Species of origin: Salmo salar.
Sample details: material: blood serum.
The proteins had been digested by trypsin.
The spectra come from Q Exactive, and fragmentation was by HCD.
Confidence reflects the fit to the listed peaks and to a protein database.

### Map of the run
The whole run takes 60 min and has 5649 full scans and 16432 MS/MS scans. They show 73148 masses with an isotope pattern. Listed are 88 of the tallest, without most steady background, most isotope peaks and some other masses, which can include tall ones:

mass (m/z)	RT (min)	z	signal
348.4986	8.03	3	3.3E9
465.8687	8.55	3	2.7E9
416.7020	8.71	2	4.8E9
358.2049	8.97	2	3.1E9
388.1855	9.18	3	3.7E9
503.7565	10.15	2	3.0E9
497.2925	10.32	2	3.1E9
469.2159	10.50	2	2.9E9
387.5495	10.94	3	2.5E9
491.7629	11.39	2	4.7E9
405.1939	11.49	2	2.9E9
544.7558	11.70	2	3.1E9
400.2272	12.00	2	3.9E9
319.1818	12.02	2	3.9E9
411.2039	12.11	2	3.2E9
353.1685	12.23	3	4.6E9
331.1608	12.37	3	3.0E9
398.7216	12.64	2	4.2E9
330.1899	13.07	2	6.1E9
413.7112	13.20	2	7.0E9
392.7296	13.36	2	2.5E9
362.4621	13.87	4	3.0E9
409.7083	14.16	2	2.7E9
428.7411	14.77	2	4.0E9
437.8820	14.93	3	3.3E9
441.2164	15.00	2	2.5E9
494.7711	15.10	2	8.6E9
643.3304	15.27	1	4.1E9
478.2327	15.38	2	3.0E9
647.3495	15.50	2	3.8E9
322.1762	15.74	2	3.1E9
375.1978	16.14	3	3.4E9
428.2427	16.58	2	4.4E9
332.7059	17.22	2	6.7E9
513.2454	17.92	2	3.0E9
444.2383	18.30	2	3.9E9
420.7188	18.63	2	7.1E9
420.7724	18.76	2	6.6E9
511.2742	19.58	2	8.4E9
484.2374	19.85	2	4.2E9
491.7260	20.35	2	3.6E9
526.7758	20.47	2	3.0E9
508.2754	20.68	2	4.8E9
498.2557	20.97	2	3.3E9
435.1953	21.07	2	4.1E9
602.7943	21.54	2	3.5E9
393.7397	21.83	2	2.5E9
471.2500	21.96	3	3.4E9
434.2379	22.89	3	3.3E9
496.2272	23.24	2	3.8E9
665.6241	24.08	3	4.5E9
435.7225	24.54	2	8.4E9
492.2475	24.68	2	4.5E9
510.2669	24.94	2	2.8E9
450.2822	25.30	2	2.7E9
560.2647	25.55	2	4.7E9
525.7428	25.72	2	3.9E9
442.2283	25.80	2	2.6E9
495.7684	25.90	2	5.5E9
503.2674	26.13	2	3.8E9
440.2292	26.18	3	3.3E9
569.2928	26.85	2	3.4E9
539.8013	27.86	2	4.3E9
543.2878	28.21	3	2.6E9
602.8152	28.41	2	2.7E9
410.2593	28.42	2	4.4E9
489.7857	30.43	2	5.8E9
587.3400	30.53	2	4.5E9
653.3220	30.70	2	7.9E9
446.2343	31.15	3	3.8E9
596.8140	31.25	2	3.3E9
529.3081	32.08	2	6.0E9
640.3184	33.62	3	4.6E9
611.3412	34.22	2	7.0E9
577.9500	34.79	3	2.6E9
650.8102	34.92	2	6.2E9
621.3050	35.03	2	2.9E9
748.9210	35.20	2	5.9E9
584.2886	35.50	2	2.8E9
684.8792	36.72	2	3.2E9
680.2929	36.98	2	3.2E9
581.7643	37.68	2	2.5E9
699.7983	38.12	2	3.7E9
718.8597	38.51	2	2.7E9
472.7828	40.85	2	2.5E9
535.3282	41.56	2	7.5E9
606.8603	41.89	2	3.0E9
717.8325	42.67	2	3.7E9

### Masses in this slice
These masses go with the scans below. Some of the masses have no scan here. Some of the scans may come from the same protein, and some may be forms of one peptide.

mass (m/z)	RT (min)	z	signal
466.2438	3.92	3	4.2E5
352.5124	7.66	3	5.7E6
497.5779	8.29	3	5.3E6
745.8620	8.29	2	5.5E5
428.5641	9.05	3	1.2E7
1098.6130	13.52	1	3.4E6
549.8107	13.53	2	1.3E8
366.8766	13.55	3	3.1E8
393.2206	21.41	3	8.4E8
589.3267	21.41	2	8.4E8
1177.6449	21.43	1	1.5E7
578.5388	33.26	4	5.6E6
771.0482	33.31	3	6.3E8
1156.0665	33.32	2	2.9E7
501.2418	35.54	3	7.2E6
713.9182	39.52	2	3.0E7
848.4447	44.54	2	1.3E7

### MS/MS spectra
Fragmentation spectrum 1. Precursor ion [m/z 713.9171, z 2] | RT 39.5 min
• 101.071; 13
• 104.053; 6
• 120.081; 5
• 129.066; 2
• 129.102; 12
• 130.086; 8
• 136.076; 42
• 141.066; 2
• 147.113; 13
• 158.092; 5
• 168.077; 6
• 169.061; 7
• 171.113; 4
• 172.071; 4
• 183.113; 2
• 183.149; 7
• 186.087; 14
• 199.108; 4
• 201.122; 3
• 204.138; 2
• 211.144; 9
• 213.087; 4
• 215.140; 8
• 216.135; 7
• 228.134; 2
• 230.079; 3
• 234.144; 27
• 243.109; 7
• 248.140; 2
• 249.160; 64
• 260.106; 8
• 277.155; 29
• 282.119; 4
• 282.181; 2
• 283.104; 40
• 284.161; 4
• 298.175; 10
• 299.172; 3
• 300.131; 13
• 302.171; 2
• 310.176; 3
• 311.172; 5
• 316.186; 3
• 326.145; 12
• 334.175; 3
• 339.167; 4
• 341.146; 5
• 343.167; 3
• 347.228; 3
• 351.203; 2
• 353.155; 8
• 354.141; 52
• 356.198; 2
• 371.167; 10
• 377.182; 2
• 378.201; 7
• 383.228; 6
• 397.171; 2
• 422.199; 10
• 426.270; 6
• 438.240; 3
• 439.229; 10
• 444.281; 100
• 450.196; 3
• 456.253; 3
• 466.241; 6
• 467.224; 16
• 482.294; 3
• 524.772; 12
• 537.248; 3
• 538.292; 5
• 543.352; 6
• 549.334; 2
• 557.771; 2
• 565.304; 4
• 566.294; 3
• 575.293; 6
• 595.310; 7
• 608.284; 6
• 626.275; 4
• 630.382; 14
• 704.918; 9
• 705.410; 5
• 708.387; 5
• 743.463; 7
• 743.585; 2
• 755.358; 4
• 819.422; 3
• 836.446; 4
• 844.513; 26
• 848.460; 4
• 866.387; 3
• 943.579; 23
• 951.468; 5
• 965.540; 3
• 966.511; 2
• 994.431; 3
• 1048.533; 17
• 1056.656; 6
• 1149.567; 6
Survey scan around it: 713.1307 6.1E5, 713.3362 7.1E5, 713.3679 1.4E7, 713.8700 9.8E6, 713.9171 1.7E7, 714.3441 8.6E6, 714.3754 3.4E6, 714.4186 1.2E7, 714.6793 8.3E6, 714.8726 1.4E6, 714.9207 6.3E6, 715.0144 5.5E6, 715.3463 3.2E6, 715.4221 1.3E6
Putative IDs:
- QGNALVTLSVPLSK (confidence 99%)
From: a variant or close relative of Complement C3 (LOC106595495, A0A1S3QRL5)
Labelled peaks: 101.071 [a1], 129.102 [y1-H2O], 130.086 [y1-NH3], 147.113 [y1], 158.092 [a2], 168.077 [b2-H2O], 169.061 [b2-NH3], 172.071 [internal GN], 183.113 [internal VT-H2O], 183.149 [internal PL-CO], 186.087 [b2], 201.122 [internal VT], 211.144 [internal PL], 215.140 [internal TL], 216.135 [y2-H2O], 234.144 [y2], 243.109 [internal GNA], 282.119 [b3-H2O], 283.104 [b3-NH3], 284.161 [internal SVP], 298.175 [internal PLS], 299.172 [internal NAL], 300.131 [b3], 302.171 [internal TLS], 347.228 [y3], 353.155 [b4-H2O], 354.141 [b4-NH3], 371.167 [b4], 426.270 [y4-H2O], 444.281 [y4], 466.241 [b5-H2O], 467.224 [b5-NH3], 543.352 [y5], 565.304 [b6-H2O], 566.294 [b6-NH3], 630.382 [y6], 705.410 [parent-NH3++], 743.463 [y7], 844.513 [y8], 943.579 [y9], 965.540 [b10-H2O], 1056.656 [y10]
Likely interfering peptide: YITPDQLGDLYK, charge 2, m/z 713.37; its peaks: 277.155 [b2], 310.176 [y2], 378.201 [b3], 595.310 [y5], 708.387 [y6], 836.446 [y7], 1048.533 [y9]

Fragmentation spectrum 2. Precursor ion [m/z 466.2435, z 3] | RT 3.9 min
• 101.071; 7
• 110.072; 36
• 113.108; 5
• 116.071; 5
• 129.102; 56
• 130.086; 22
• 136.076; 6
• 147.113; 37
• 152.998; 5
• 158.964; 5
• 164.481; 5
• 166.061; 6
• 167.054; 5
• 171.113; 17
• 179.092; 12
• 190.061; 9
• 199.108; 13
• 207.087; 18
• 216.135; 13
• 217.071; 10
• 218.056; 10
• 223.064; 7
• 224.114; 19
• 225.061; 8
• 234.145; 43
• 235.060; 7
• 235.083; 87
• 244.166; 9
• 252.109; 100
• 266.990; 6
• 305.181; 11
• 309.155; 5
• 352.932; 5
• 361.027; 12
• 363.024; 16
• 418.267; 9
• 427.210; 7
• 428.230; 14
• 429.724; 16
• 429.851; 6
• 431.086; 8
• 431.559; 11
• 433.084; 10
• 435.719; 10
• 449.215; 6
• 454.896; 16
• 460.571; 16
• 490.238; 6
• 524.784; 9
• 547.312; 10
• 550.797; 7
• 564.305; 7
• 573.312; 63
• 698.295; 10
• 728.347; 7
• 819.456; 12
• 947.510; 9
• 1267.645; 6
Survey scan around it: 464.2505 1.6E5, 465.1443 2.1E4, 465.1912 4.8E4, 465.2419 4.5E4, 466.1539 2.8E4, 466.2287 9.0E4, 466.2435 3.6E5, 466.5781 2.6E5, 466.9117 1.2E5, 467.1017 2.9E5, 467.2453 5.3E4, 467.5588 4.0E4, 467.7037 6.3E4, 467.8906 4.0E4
Putative IDs:
- NHPTQSK(+57.02)ELASK (confidence 75%)
From: Complement C3 (LOC106595495, A0A1S3QRL5), if the peptide is right
Labelled peaks: 101.071 [imm. Q], 110.072 [imm. H], 129.102 [y1-H2O], 130.086 [y1-NH3], 147.113 [y1], 171.113 [internal PT-CO], 199.108 [internal PT], 216.135 [y2-H2O], 224.114 [a2], 234.145 [y2], 235.083 [b2-NH3], 252.109 [b2], 305.181 [y3], 418.267 [y4], 428.230 [y11+++], 460.571 [parent-NH3+++], 490.238 [b8++], 524.784 [y9++], 547.312 [y5], 564.305 [y10-H2O++], 573.312 [y10++], 819.456 [y7], 947.510 [y8]

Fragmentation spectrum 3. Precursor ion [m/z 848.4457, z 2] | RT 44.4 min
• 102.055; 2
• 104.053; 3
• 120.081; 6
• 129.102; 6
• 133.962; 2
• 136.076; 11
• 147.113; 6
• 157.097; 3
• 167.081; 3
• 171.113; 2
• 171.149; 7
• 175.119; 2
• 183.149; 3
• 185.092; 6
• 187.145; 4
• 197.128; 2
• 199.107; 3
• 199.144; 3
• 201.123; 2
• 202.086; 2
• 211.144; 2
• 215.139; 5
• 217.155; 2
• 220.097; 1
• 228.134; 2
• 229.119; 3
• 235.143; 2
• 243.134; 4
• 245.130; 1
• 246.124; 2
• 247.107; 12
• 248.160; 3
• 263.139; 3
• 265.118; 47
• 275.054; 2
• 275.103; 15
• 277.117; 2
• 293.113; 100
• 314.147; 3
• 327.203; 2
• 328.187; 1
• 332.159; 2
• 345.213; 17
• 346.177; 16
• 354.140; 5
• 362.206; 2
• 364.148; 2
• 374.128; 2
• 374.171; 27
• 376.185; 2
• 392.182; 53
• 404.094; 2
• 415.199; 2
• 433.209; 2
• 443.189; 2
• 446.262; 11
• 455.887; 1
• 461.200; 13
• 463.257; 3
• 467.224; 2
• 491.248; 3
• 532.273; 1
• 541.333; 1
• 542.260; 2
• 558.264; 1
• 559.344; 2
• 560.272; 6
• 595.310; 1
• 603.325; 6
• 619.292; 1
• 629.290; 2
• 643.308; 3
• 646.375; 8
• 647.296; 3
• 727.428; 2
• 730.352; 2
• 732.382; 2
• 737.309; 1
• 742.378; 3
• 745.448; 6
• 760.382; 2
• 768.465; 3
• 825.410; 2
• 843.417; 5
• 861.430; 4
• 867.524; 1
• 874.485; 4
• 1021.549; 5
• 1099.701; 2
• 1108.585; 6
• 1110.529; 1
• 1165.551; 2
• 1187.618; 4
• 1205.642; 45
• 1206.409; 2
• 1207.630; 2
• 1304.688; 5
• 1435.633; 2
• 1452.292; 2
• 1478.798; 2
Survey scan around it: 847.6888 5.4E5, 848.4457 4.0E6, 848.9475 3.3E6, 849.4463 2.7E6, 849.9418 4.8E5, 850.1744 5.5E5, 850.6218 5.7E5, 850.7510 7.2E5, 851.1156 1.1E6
Putative IDs:
- EYVVPSFEVSLTPTK (confidence 99%)
From: a variant or close relative of Complement C3 (LOC106595495, A0A1S3QRL5)
Labelled peaks: 102.055 [a1], 120.081 [imm. F], 129.102 [y1-H2O], 136.076 [imm. Y], 147.113 [y1], 157.097 [internal PS-CO], 167.081 [internal PS-H2O], 171.113 [internal TP-CO], 171.149 [internal VV-CO], 185.092 [internal PS], 187.145 [internal LT-CO], 197.128 [internal VP], 199.107 [internal TP], 199.144 [internal VV], 201.123 [internal SL], 215.139 [internal LT], 229.119 [internal EV], 235.143 [internal YV-CO], 248.160 [y2], 263.139 [internal YV], 265.118 [a2], 275.103 [b2-H2O], 277.117 [internal FE], 293.113 [b2], 314.147 [internal PSF-H2O], 327.203 [y3-H2O], 328.187 [y3-NH3], 332.159 [internal PSF], 345.213 [y3], 362.206 [internal YVV], 364.148 [internal SFE], 374.171 [b3-H2O], 376.185 [internal FEV], 392.182 [b3], 446.262 [y4], 461.200 [internal PSFE], 463.257 [a4], 491.248 [b4], 541.333 [y5-H2O], 559.344 [y5], 560.272 [internal PSFEV], 603.325 [y11++], 646.375 [y6], 727.428 [y7-H2O], 745.448 [y7], 874.485 [y8], 1021.549 [y9], 1108.585 [y10], 1187.618 [y11-H2O], 1205.642 [y11]

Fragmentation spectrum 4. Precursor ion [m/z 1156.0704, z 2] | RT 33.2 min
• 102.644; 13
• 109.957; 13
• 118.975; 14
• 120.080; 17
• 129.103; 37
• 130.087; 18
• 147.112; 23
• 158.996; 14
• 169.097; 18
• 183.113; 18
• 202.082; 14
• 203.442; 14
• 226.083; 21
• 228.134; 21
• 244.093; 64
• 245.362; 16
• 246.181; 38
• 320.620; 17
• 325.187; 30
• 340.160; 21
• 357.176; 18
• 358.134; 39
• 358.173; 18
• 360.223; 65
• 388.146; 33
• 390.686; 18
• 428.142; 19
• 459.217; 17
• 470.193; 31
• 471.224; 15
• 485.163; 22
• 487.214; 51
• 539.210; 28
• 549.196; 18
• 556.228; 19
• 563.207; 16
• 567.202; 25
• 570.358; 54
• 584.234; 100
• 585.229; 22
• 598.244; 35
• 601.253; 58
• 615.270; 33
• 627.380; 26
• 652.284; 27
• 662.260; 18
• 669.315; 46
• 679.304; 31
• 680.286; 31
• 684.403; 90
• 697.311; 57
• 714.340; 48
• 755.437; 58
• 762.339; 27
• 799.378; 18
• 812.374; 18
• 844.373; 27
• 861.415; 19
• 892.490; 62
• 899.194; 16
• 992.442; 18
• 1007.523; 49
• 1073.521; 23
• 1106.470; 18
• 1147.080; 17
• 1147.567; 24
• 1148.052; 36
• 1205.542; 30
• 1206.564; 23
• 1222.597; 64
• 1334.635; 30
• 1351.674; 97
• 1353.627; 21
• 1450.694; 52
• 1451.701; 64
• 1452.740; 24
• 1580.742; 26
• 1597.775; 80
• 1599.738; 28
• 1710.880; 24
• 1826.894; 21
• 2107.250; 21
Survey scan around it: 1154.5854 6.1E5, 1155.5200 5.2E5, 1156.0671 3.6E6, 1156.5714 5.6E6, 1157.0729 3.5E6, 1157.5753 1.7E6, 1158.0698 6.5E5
Putative IDs:
- VGSNENIFVESQDHAGGPLNVK (confidence 99%)
From: Complement C3 (LOC106595495, A0A1S3QRL5)
Labelled peaks: 120.080 [imm. F], 129.103 [a2], 130.087 [y1-NH3], 147.112 [y1], 202.082 [internal SN], 226.083 [internal NE-H2O], 228.134 [internal NI], 244.093 [internal NE], 246.181 [y2], 325.187 [internal PLN], 340.160 [b4-H2O], 357.176 [internal ENI], 358.134 [internal NEN], 358.173 [b4], 360.223 [y3], 388.146 [internal GSNE], 459.217 [a5], 470.193 [b5-NH3], 487.214 [b5], 570.358 [y5], 584.234 [b6-NH3], 601.253 [b6], 627.380 [y6], 684.403 [y7], 697.311 [b7-NH3], 714.340 [b7], 755.437 [y8], 844.373 [b8-NH3], 861.415 [b8], 892.490 [y9], 1007.523 [y10], 1147.080 [parent-H2O++], 1147.567 [parent-NH3++], 1222.597 [y12], 1334.635 [y13-NH3], 1351.674 [y13], 1580.742 [y15-NH3], 1597.775 [y15], 1710.880 [y16]

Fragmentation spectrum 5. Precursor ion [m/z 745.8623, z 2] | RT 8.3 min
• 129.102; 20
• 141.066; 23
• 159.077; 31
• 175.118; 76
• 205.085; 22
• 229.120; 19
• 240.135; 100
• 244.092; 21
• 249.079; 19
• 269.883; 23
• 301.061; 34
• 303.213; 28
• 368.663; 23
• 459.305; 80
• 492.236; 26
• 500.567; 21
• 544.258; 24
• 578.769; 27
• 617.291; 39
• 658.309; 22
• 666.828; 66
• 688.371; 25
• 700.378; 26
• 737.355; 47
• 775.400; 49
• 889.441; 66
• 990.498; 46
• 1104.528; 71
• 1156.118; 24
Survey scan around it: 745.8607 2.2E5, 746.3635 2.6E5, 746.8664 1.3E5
Putative IDs:
- ASVENTNSNDGVKR (confidence 99%)
From: a variant or close relative of Complement C3 (LOC106595495, A0A1S3QRL5)
Labelled peaks: 141.066 [b2-H2O], 159.077 [b2], 175.118 [y1], 229.120 [internal VE], 240.135 [b3-H2O], 244.092 [internal EN], 303.213 [y2], 459.305 [y4], 544.258 [y10-NH3++], 617.291 [y11++], 658.309 [y12-NH3++], 666.828 [y12++], 688.371 [y6], 737.355 [parent-NH3++], 775.400 [y7], 889.441 [y8], 990.498 [y9], 1104.528 [y10]

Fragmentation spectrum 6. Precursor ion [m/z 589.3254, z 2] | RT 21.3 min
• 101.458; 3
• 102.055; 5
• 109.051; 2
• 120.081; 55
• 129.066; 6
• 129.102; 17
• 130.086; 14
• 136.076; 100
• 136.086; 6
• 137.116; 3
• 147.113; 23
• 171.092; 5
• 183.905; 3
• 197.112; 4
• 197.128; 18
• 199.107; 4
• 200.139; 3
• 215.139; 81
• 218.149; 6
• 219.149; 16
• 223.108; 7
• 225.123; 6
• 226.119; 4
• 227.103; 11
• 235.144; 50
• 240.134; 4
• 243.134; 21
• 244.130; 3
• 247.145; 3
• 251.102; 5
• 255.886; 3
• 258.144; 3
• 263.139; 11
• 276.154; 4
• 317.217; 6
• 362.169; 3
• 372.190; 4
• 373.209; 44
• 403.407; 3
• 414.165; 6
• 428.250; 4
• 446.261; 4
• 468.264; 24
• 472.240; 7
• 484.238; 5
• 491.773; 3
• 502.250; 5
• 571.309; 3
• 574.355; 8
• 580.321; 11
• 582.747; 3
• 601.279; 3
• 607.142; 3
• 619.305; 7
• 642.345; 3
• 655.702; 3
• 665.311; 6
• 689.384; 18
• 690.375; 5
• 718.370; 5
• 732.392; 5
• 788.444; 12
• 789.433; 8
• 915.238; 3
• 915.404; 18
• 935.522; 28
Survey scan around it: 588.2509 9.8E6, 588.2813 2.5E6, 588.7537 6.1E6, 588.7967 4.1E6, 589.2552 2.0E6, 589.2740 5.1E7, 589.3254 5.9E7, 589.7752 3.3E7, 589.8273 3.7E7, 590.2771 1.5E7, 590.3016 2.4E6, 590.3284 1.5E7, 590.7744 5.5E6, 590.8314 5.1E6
Putative IDs:
- EIFVDKEVAK (confidence 99%)
From: Complement C3 (LOC106595495, A0A1S3QRL5)
Labelled peaks: 102.055 [a1], 120.081 [imm. F], 129.102 [y1-H2O], 130.086 [y1-NH3], 147.113 [y1], 200.139 [y2-H2O], 215.139 [a2], 218.149 [y2], 219.149 [internal FV-CO], 225.123 [b2-H2O], 240.134 [internal KE-H2O], 243.134 [b2], 244.130 [internal DK], 247.145 [internal FV], 258.144 [internal KE], 317.217 [y3], 362.169 [internal FVD], 372.190 [b3-H2O], 428.250 [y4-H2O], 446.261 [y4], 468.264 [y8++], 472.240 [b8-NH3++], 574.355 [y5], 580.321 [parent-H2O++], 689.384 [y6], 732.392 [b6], 788.444 [y7], 935.522 [y8]
Likely interfering peptide: VYSYYEPEK, charge 2, m/z 589.27; its peaks: 263.139 [b2], 276.154 [y2], 373.209 [y3], 502.250 [y4], 665.311 [y5], 915.404 [y7]

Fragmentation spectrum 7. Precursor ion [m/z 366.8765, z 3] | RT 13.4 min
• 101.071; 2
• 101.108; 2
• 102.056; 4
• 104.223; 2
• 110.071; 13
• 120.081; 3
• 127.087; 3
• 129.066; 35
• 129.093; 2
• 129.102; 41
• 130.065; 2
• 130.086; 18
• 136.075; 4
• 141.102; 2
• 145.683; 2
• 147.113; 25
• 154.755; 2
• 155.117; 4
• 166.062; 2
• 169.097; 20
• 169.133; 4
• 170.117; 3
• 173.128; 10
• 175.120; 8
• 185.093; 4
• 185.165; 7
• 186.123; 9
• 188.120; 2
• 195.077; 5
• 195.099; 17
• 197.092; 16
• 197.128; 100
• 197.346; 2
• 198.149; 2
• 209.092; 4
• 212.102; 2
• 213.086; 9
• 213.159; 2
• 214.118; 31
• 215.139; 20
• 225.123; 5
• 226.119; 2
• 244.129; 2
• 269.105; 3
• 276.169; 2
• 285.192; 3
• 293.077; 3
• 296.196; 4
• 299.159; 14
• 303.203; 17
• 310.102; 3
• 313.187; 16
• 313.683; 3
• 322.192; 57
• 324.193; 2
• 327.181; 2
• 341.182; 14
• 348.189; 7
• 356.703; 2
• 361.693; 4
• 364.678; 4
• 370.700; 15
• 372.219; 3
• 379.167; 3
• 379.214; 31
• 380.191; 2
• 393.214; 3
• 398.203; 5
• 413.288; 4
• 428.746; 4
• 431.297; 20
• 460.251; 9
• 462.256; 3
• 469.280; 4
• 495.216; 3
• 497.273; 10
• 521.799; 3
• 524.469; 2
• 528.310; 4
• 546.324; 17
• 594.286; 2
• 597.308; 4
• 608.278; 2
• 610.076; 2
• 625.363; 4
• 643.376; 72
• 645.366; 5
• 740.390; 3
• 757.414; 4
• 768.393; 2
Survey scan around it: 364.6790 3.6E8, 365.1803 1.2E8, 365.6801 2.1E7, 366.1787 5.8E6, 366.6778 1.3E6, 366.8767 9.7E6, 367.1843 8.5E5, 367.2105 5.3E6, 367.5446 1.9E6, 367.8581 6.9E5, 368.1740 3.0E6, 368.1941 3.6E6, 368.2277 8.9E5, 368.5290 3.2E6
Putative IDs:
- EIVNPDKGVK (confidence 99%)
From: Complement C3 (LOC106595495, A0A1S3QRL5)
Labelled peaks: 101.108 [imm. K], 102.056 [a1], 129.102 [y1-H2O], 130.086 [y1-NH3], 147.113 [y1], 215.139 [a2], 225.123 [b2-H2O], 285.192 [y3-H2O], 303.203 [y3], 313.187 [y6-H2O++], 313.683 [y6-NH3++], 322.192 [y6++], 324.193 [b3-H2O], 341.182 [internal PDK], 370.700 [y7-NH3++], 379.214 [y7++], 398.203 [internal PDKG], 413.288 [y4-H2O], 428.746 [y8++], 431.297 [y4], 497.273 [internal PDKGV], 528.310 [y5-H2O], 546.324 [y5], 625.363 [y6-H2O], 643.376 [y6], 740.390 [y7-NH3], 757.414 [y7]

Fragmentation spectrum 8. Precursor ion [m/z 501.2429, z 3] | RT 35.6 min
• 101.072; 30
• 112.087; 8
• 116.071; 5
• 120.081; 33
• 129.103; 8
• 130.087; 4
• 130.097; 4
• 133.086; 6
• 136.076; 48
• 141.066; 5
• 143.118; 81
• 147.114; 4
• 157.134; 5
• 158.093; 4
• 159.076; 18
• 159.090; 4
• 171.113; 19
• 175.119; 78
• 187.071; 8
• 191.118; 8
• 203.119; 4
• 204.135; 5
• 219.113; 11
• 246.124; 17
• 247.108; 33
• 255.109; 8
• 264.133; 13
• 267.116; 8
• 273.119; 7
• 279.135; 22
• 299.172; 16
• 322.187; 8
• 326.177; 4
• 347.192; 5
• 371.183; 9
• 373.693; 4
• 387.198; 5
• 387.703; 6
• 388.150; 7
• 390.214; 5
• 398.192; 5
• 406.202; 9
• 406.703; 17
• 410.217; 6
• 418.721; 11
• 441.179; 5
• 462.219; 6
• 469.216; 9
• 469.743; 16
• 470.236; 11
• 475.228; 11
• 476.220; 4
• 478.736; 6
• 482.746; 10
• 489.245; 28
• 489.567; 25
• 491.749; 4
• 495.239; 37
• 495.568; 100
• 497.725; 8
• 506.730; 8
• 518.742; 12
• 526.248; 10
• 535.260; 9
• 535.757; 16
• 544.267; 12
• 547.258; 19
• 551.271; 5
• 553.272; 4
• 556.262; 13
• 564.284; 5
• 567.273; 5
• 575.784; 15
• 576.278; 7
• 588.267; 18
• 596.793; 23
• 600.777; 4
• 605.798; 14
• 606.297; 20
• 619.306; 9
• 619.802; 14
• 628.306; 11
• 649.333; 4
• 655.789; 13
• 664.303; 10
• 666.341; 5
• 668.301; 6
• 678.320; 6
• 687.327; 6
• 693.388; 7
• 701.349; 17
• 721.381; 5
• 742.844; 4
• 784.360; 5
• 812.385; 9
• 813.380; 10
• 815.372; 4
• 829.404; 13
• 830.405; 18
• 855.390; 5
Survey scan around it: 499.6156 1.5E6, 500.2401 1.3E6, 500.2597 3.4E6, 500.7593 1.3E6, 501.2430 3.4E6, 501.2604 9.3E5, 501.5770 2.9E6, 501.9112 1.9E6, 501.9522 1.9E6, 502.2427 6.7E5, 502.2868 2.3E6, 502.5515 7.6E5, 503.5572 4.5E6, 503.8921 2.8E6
Putative IDs: no reliable match

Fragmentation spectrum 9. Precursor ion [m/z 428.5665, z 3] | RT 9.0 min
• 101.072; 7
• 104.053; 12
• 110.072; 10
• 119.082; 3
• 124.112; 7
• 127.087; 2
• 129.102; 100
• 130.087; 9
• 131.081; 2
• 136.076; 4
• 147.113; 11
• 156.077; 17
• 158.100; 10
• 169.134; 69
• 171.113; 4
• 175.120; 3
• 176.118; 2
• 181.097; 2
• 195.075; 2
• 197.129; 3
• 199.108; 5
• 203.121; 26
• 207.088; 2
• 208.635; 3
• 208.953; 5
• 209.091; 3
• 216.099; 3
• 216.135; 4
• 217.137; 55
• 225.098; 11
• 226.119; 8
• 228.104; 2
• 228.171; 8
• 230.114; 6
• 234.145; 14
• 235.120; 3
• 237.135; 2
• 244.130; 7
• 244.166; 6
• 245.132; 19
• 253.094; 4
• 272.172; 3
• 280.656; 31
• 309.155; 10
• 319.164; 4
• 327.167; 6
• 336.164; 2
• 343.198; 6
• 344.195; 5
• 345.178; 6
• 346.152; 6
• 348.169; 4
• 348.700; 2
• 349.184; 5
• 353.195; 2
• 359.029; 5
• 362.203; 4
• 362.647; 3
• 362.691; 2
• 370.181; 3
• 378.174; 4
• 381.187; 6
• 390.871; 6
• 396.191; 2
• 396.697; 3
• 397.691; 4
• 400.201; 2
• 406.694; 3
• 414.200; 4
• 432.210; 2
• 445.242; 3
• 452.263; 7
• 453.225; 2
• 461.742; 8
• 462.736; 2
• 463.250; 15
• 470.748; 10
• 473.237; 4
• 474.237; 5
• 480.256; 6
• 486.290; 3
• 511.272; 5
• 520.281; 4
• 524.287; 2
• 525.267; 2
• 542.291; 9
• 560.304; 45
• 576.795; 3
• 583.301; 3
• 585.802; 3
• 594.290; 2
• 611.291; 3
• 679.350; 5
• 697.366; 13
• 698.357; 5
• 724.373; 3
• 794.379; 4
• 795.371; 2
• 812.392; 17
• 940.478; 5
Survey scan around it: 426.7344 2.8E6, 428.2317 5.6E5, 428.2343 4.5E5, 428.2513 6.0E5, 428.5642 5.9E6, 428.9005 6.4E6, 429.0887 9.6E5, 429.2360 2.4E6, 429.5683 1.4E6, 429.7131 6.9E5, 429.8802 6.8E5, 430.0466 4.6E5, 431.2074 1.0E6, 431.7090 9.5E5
Putative IDs:
- IMVKN(+0.98)HPTQSK (confidence 90%)
From: Complement C3 (LOC106595495, A0A1S3QRL5)
Labelled peaks: 101.072 [imm. Q], 104.053 [imm. M], 110.072 [imm. H], 129.102 [y1-H2O], 130.087 [y1-NH3], 147.113 [y1], 171.113 [internal PT-CO], 181.097 [internal PT-H2O], 199.108 [internal PT], 216.099 [internal QS], 216.135 [y2-H2O], 217.137 [a2], 225.098 [internal N(+0.98)H-CO], 228.171 [internal VK], 230.114 [internal TQ], 234.145 [y2], 235.120 [internal HP], 244.130 [internal KN(+0.98)], 245.132 [b2], 253.094 [internal N(+0.98)H], 280.656 [y5++], 309.155 [internal PTQ-H2O], 327.167 [internal PTQ], 336.164 [internal HPT], 343.198 [internal VKN(+0.98)], 344.195 [b3], 345.178 [y3-NH3], 349.184 [y6++], 362.203 [y3], 362.691 [b6++], 381.187 [internal KN(+0.98)H], 390.871 [y10+++], 397.691 [y7-H2O++], 406.694 [y7++], 414.200 [internal PTQS], 445.242 [y4-H2O], 453.225 [b8-NH3++], 461.742 [b8++], 463.250 [y4], 470.748 [y8++], 474.237 [internal MVKN(+0.98)], 480.256 [internal VKN(+0.98)H], 511.272 [y9-H2O++], 520.281 [y9++], 542.291 [y5-H2O], 560.304 [y5], 576.795 [y10-H2O++], 585.802 [y10++], 679.350 [y6-H2O], 697.366 [y6], 724.373 [b6], 794.379 [y7-H2O], 795.371 [y7-NH3], 812.392 [y7], 940.478 [y8]

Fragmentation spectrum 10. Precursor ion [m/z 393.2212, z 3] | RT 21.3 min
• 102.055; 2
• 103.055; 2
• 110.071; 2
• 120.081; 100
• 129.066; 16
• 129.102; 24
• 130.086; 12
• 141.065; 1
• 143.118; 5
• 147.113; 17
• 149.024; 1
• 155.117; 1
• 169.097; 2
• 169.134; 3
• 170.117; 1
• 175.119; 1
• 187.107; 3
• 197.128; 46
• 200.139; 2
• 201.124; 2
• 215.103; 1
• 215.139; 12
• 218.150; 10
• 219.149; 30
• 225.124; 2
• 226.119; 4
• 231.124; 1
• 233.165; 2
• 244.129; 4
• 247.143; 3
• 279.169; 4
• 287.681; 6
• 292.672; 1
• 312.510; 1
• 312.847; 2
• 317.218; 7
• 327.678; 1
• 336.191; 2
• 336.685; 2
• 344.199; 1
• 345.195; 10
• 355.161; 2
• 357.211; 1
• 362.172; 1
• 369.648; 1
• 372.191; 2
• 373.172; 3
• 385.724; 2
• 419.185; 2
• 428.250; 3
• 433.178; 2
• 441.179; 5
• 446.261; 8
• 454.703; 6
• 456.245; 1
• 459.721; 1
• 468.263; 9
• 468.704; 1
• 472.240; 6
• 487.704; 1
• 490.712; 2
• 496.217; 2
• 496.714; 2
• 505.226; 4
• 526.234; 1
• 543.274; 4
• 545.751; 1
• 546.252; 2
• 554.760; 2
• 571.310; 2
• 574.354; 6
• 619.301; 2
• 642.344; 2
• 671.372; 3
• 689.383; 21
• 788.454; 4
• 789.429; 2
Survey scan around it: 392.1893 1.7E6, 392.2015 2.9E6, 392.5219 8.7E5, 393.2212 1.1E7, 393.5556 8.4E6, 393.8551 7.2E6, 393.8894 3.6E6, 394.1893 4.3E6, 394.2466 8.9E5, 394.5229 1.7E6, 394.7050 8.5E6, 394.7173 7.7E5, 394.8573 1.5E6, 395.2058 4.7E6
The same neutral mass as scan 6, at another charge and at about the same time. The peaks in common include that scan's y1, y2, y3, y4, y5, y6, y7 and y8++.
Putative IDs:
- EIFVDKEVAK (confidence 99%)
From: Complement C3 (LOC106595495, A0A1S3QRL5)
Labelled peaks: 102.055 [a1], 120.081 [imm. F], 129.102 [y1-H2O], 130.086 [y1-NH3], 147.113 [y1], 187.107 [internal VD-CO], 200.139 [y2-H2O], 201.124 [y2-NH3], 215.103 [internal VD], 215.139 [a2], 218.150 [y2], 219.149 [internal FV-CO], 225.124 [b2-H2O], 244.129 [internal DK], 247.143 [internal FV], 279.169 [y5-NH3++], 287.681 [y5++], 312.510 [y8+++], 312.847 [y8+++ M+1], 317.218 [y3], 336.191 [y6-H2O++], 336.685 [y6-NH3++], 345.195 [y6++], 355.161 [internal DKE-H2O], 357.211 [internal KEV], 362.172 [internal FVD], 372.191 [b3-H2O], 373.172 [internal DKE], 385.724 [y7-H2O++], 428.250 [y4-H2O], 446.261 [y4], 468.263 [y8++], 472.240 [b8-NH3++], 574.354 [y5], 671.372 [y6-H2O], 689.383 [y6], 788.454 [y7]

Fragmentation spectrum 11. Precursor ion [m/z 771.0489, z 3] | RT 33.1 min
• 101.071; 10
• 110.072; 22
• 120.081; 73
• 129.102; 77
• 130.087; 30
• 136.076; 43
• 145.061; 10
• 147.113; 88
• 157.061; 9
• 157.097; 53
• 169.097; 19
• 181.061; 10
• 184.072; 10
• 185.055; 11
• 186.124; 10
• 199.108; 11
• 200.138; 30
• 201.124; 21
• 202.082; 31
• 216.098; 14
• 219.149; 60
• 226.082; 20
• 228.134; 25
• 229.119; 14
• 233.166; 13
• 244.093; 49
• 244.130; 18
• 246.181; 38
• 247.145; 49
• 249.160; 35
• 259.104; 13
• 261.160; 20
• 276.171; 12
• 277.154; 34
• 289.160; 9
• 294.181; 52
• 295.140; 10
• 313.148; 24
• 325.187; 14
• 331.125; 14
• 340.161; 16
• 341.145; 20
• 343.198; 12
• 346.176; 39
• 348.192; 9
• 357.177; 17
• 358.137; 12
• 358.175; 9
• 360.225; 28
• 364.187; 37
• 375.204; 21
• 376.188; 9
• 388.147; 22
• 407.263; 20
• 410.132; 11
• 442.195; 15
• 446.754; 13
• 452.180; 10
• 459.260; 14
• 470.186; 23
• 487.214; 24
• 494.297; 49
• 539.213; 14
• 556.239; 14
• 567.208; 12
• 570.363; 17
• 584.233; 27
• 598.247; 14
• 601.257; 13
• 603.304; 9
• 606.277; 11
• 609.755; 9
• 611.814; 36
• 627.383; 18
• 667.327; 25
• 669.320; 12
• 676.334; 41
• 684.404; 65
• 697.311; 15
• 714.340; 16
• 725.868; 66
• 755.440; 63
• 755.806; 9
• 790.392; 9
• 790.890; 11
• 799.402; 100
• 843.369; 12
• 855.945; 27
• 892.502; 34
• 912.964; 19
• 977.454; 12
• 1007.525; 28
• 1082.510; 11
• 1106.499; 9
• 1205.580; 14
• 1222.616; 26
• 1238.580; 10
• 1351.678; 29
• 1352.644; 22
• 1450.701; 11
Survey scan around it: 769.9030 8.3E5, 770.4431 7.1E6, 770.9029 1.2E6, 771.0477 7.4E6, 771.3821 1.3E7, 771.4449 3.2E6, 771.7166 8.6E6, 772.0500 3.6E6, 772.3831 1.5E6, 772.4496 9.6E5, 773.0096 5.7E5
The same neutral mass as scan 4, in a different charge state and at about the same time. The peaks in common include that scan's y3, y5, y6, y7, y8, y9, y10 and y12.
Putative IDs:
- VGSNENIFVESQDHAGGPLNVK (confidence 99%)
From: Complement C3 (LOC106595495, A0A1S3QRL5)
Labelled peaks: 101.071 [imm. Q], 110.072 [imm. H], 120.081 [imm. F], 129.102 [a2], 130.087 [y1-NH3], 145.061 [internal GS], 147.113 [y1], 157.097 [b2], 184.072 [internal SN-H2O], 200.138 [internal NI-CO], 201.124 [internal VE-CO], 202.082 [internal SN], 216.098 [internal SQ], 219.149 [internal FV-CO], 226.082 [internal NE-H2O], 228.134 [internal NI], 229.119 [internal VE], 233.166 [internal IF-CO], 244.093 [internal NE], 244.130 [b3], 246.181 [y2], 247.145 [internal FV], 259.104 [internal GSN], 261.160 [internal IF], 325.187 [internal PLN], 331.125 [internal SNE], 340.161 [b4-H2O], 341.145 [b4-NH3], 343.198 [y3-NH3], 357.177 [internal ENI], 358.137 [internal NEN], 358.175 [b4], 360.225 [y3], 375.204 [internal NIF], 376.188 [internal FVE], 388.147 [internal GSNE], 446.754 [y9++], 470.186 [b5-NH3], 487.214 [b5], 570.363 [y5], 584.233 [b6-NH3], 601.257 [b6], 603.304 [y12-NH3++], 611.814 [y12++], 627.383 [y6], 667.327 [y13-H2O++], 676.334 [y13++], 684.404 [y7], 697.311 [b7-NH3], 714.340 [b7], 725.868 [y14++], 755.440 [y8], 790.392 [y15-H2O++], 790.890 [y15-NH3++], 799.402 [y15++], 855.945 [y16++], 892.502 [y9], 912.964 [y17++], 1007.525 [y10], 1205.580 [y12-NH3], 1222.616 [y12]

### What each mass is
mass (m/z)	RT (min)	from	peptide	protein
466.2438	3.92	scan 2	NHPTQSK(+57.02)ELASK (uncertain)	Complement C3 (A0A1S3QRL5), if the peptide is right
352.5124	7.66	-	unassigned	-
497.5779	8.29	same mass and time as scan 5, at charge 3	ASVENTNSNDGVKR	a variant or close relative of Complement C3 (A0A1S3QRL5)
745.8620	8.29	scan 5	ASVENTNSNDGVKR	a variant or close relative of Complement C3 (A0A1S3QRL5)
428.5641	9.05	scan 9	IMVKN(+0.98)HPTQSK	Complement C3 (A0A1S3QRL5)
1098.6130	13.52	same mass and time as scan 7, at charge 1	EIVNPDKGVK	Complement C3 (A0A1S3QRL5)
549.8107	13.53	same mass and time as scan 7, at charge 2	EIVNPDKGVK	Complement C3 (A0A1S3QRL5)
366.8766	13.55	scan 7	EIVNPDKGVK	Complement C3 (A0A1S3QRL5)
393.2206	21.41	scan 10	EIFVDKEVAK	Complement C3 (A0A1S3QRL5)
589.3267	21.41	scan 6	EIFVDKEVAK	Complement C3 (A0A1S3QRL5)
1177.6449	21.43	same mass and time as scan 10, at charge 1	EIFVDKEVAK	Complement C3 (A0A1S3QRL5)
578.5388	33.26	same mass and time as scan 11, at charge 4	VGSNENIFVESQDHAGGPLNVK	Complement C3 (A0A1S3QRL5)
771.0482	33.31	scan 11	VGSNENIFVESQDHAGGPLNVK	Complement C3 (A0A1S3QRL5)
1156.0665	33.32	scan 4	VGSNENIFVESQDHAGGPLNVK	Complement C3 (A0A1S3QRL5)
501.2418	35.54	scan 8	unassigned	-
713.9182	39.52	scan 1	QGNALVTLSVPLSK	a variant or close relative of Complement C3 (A0A1S3QRL5)
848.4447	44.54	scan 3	EYVVPSFEVSLTPTK	a variant or close relative of Complement C3 (A0A1S3QRL5)

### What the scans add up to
- Scans 1, 3, 4, 5, 6, 7, 9, 10 and 11: 7 peptides of Complement C3 (LOC106595495, A0A1S3QRL5) or of its close relatives. Scan 2 may belong here too.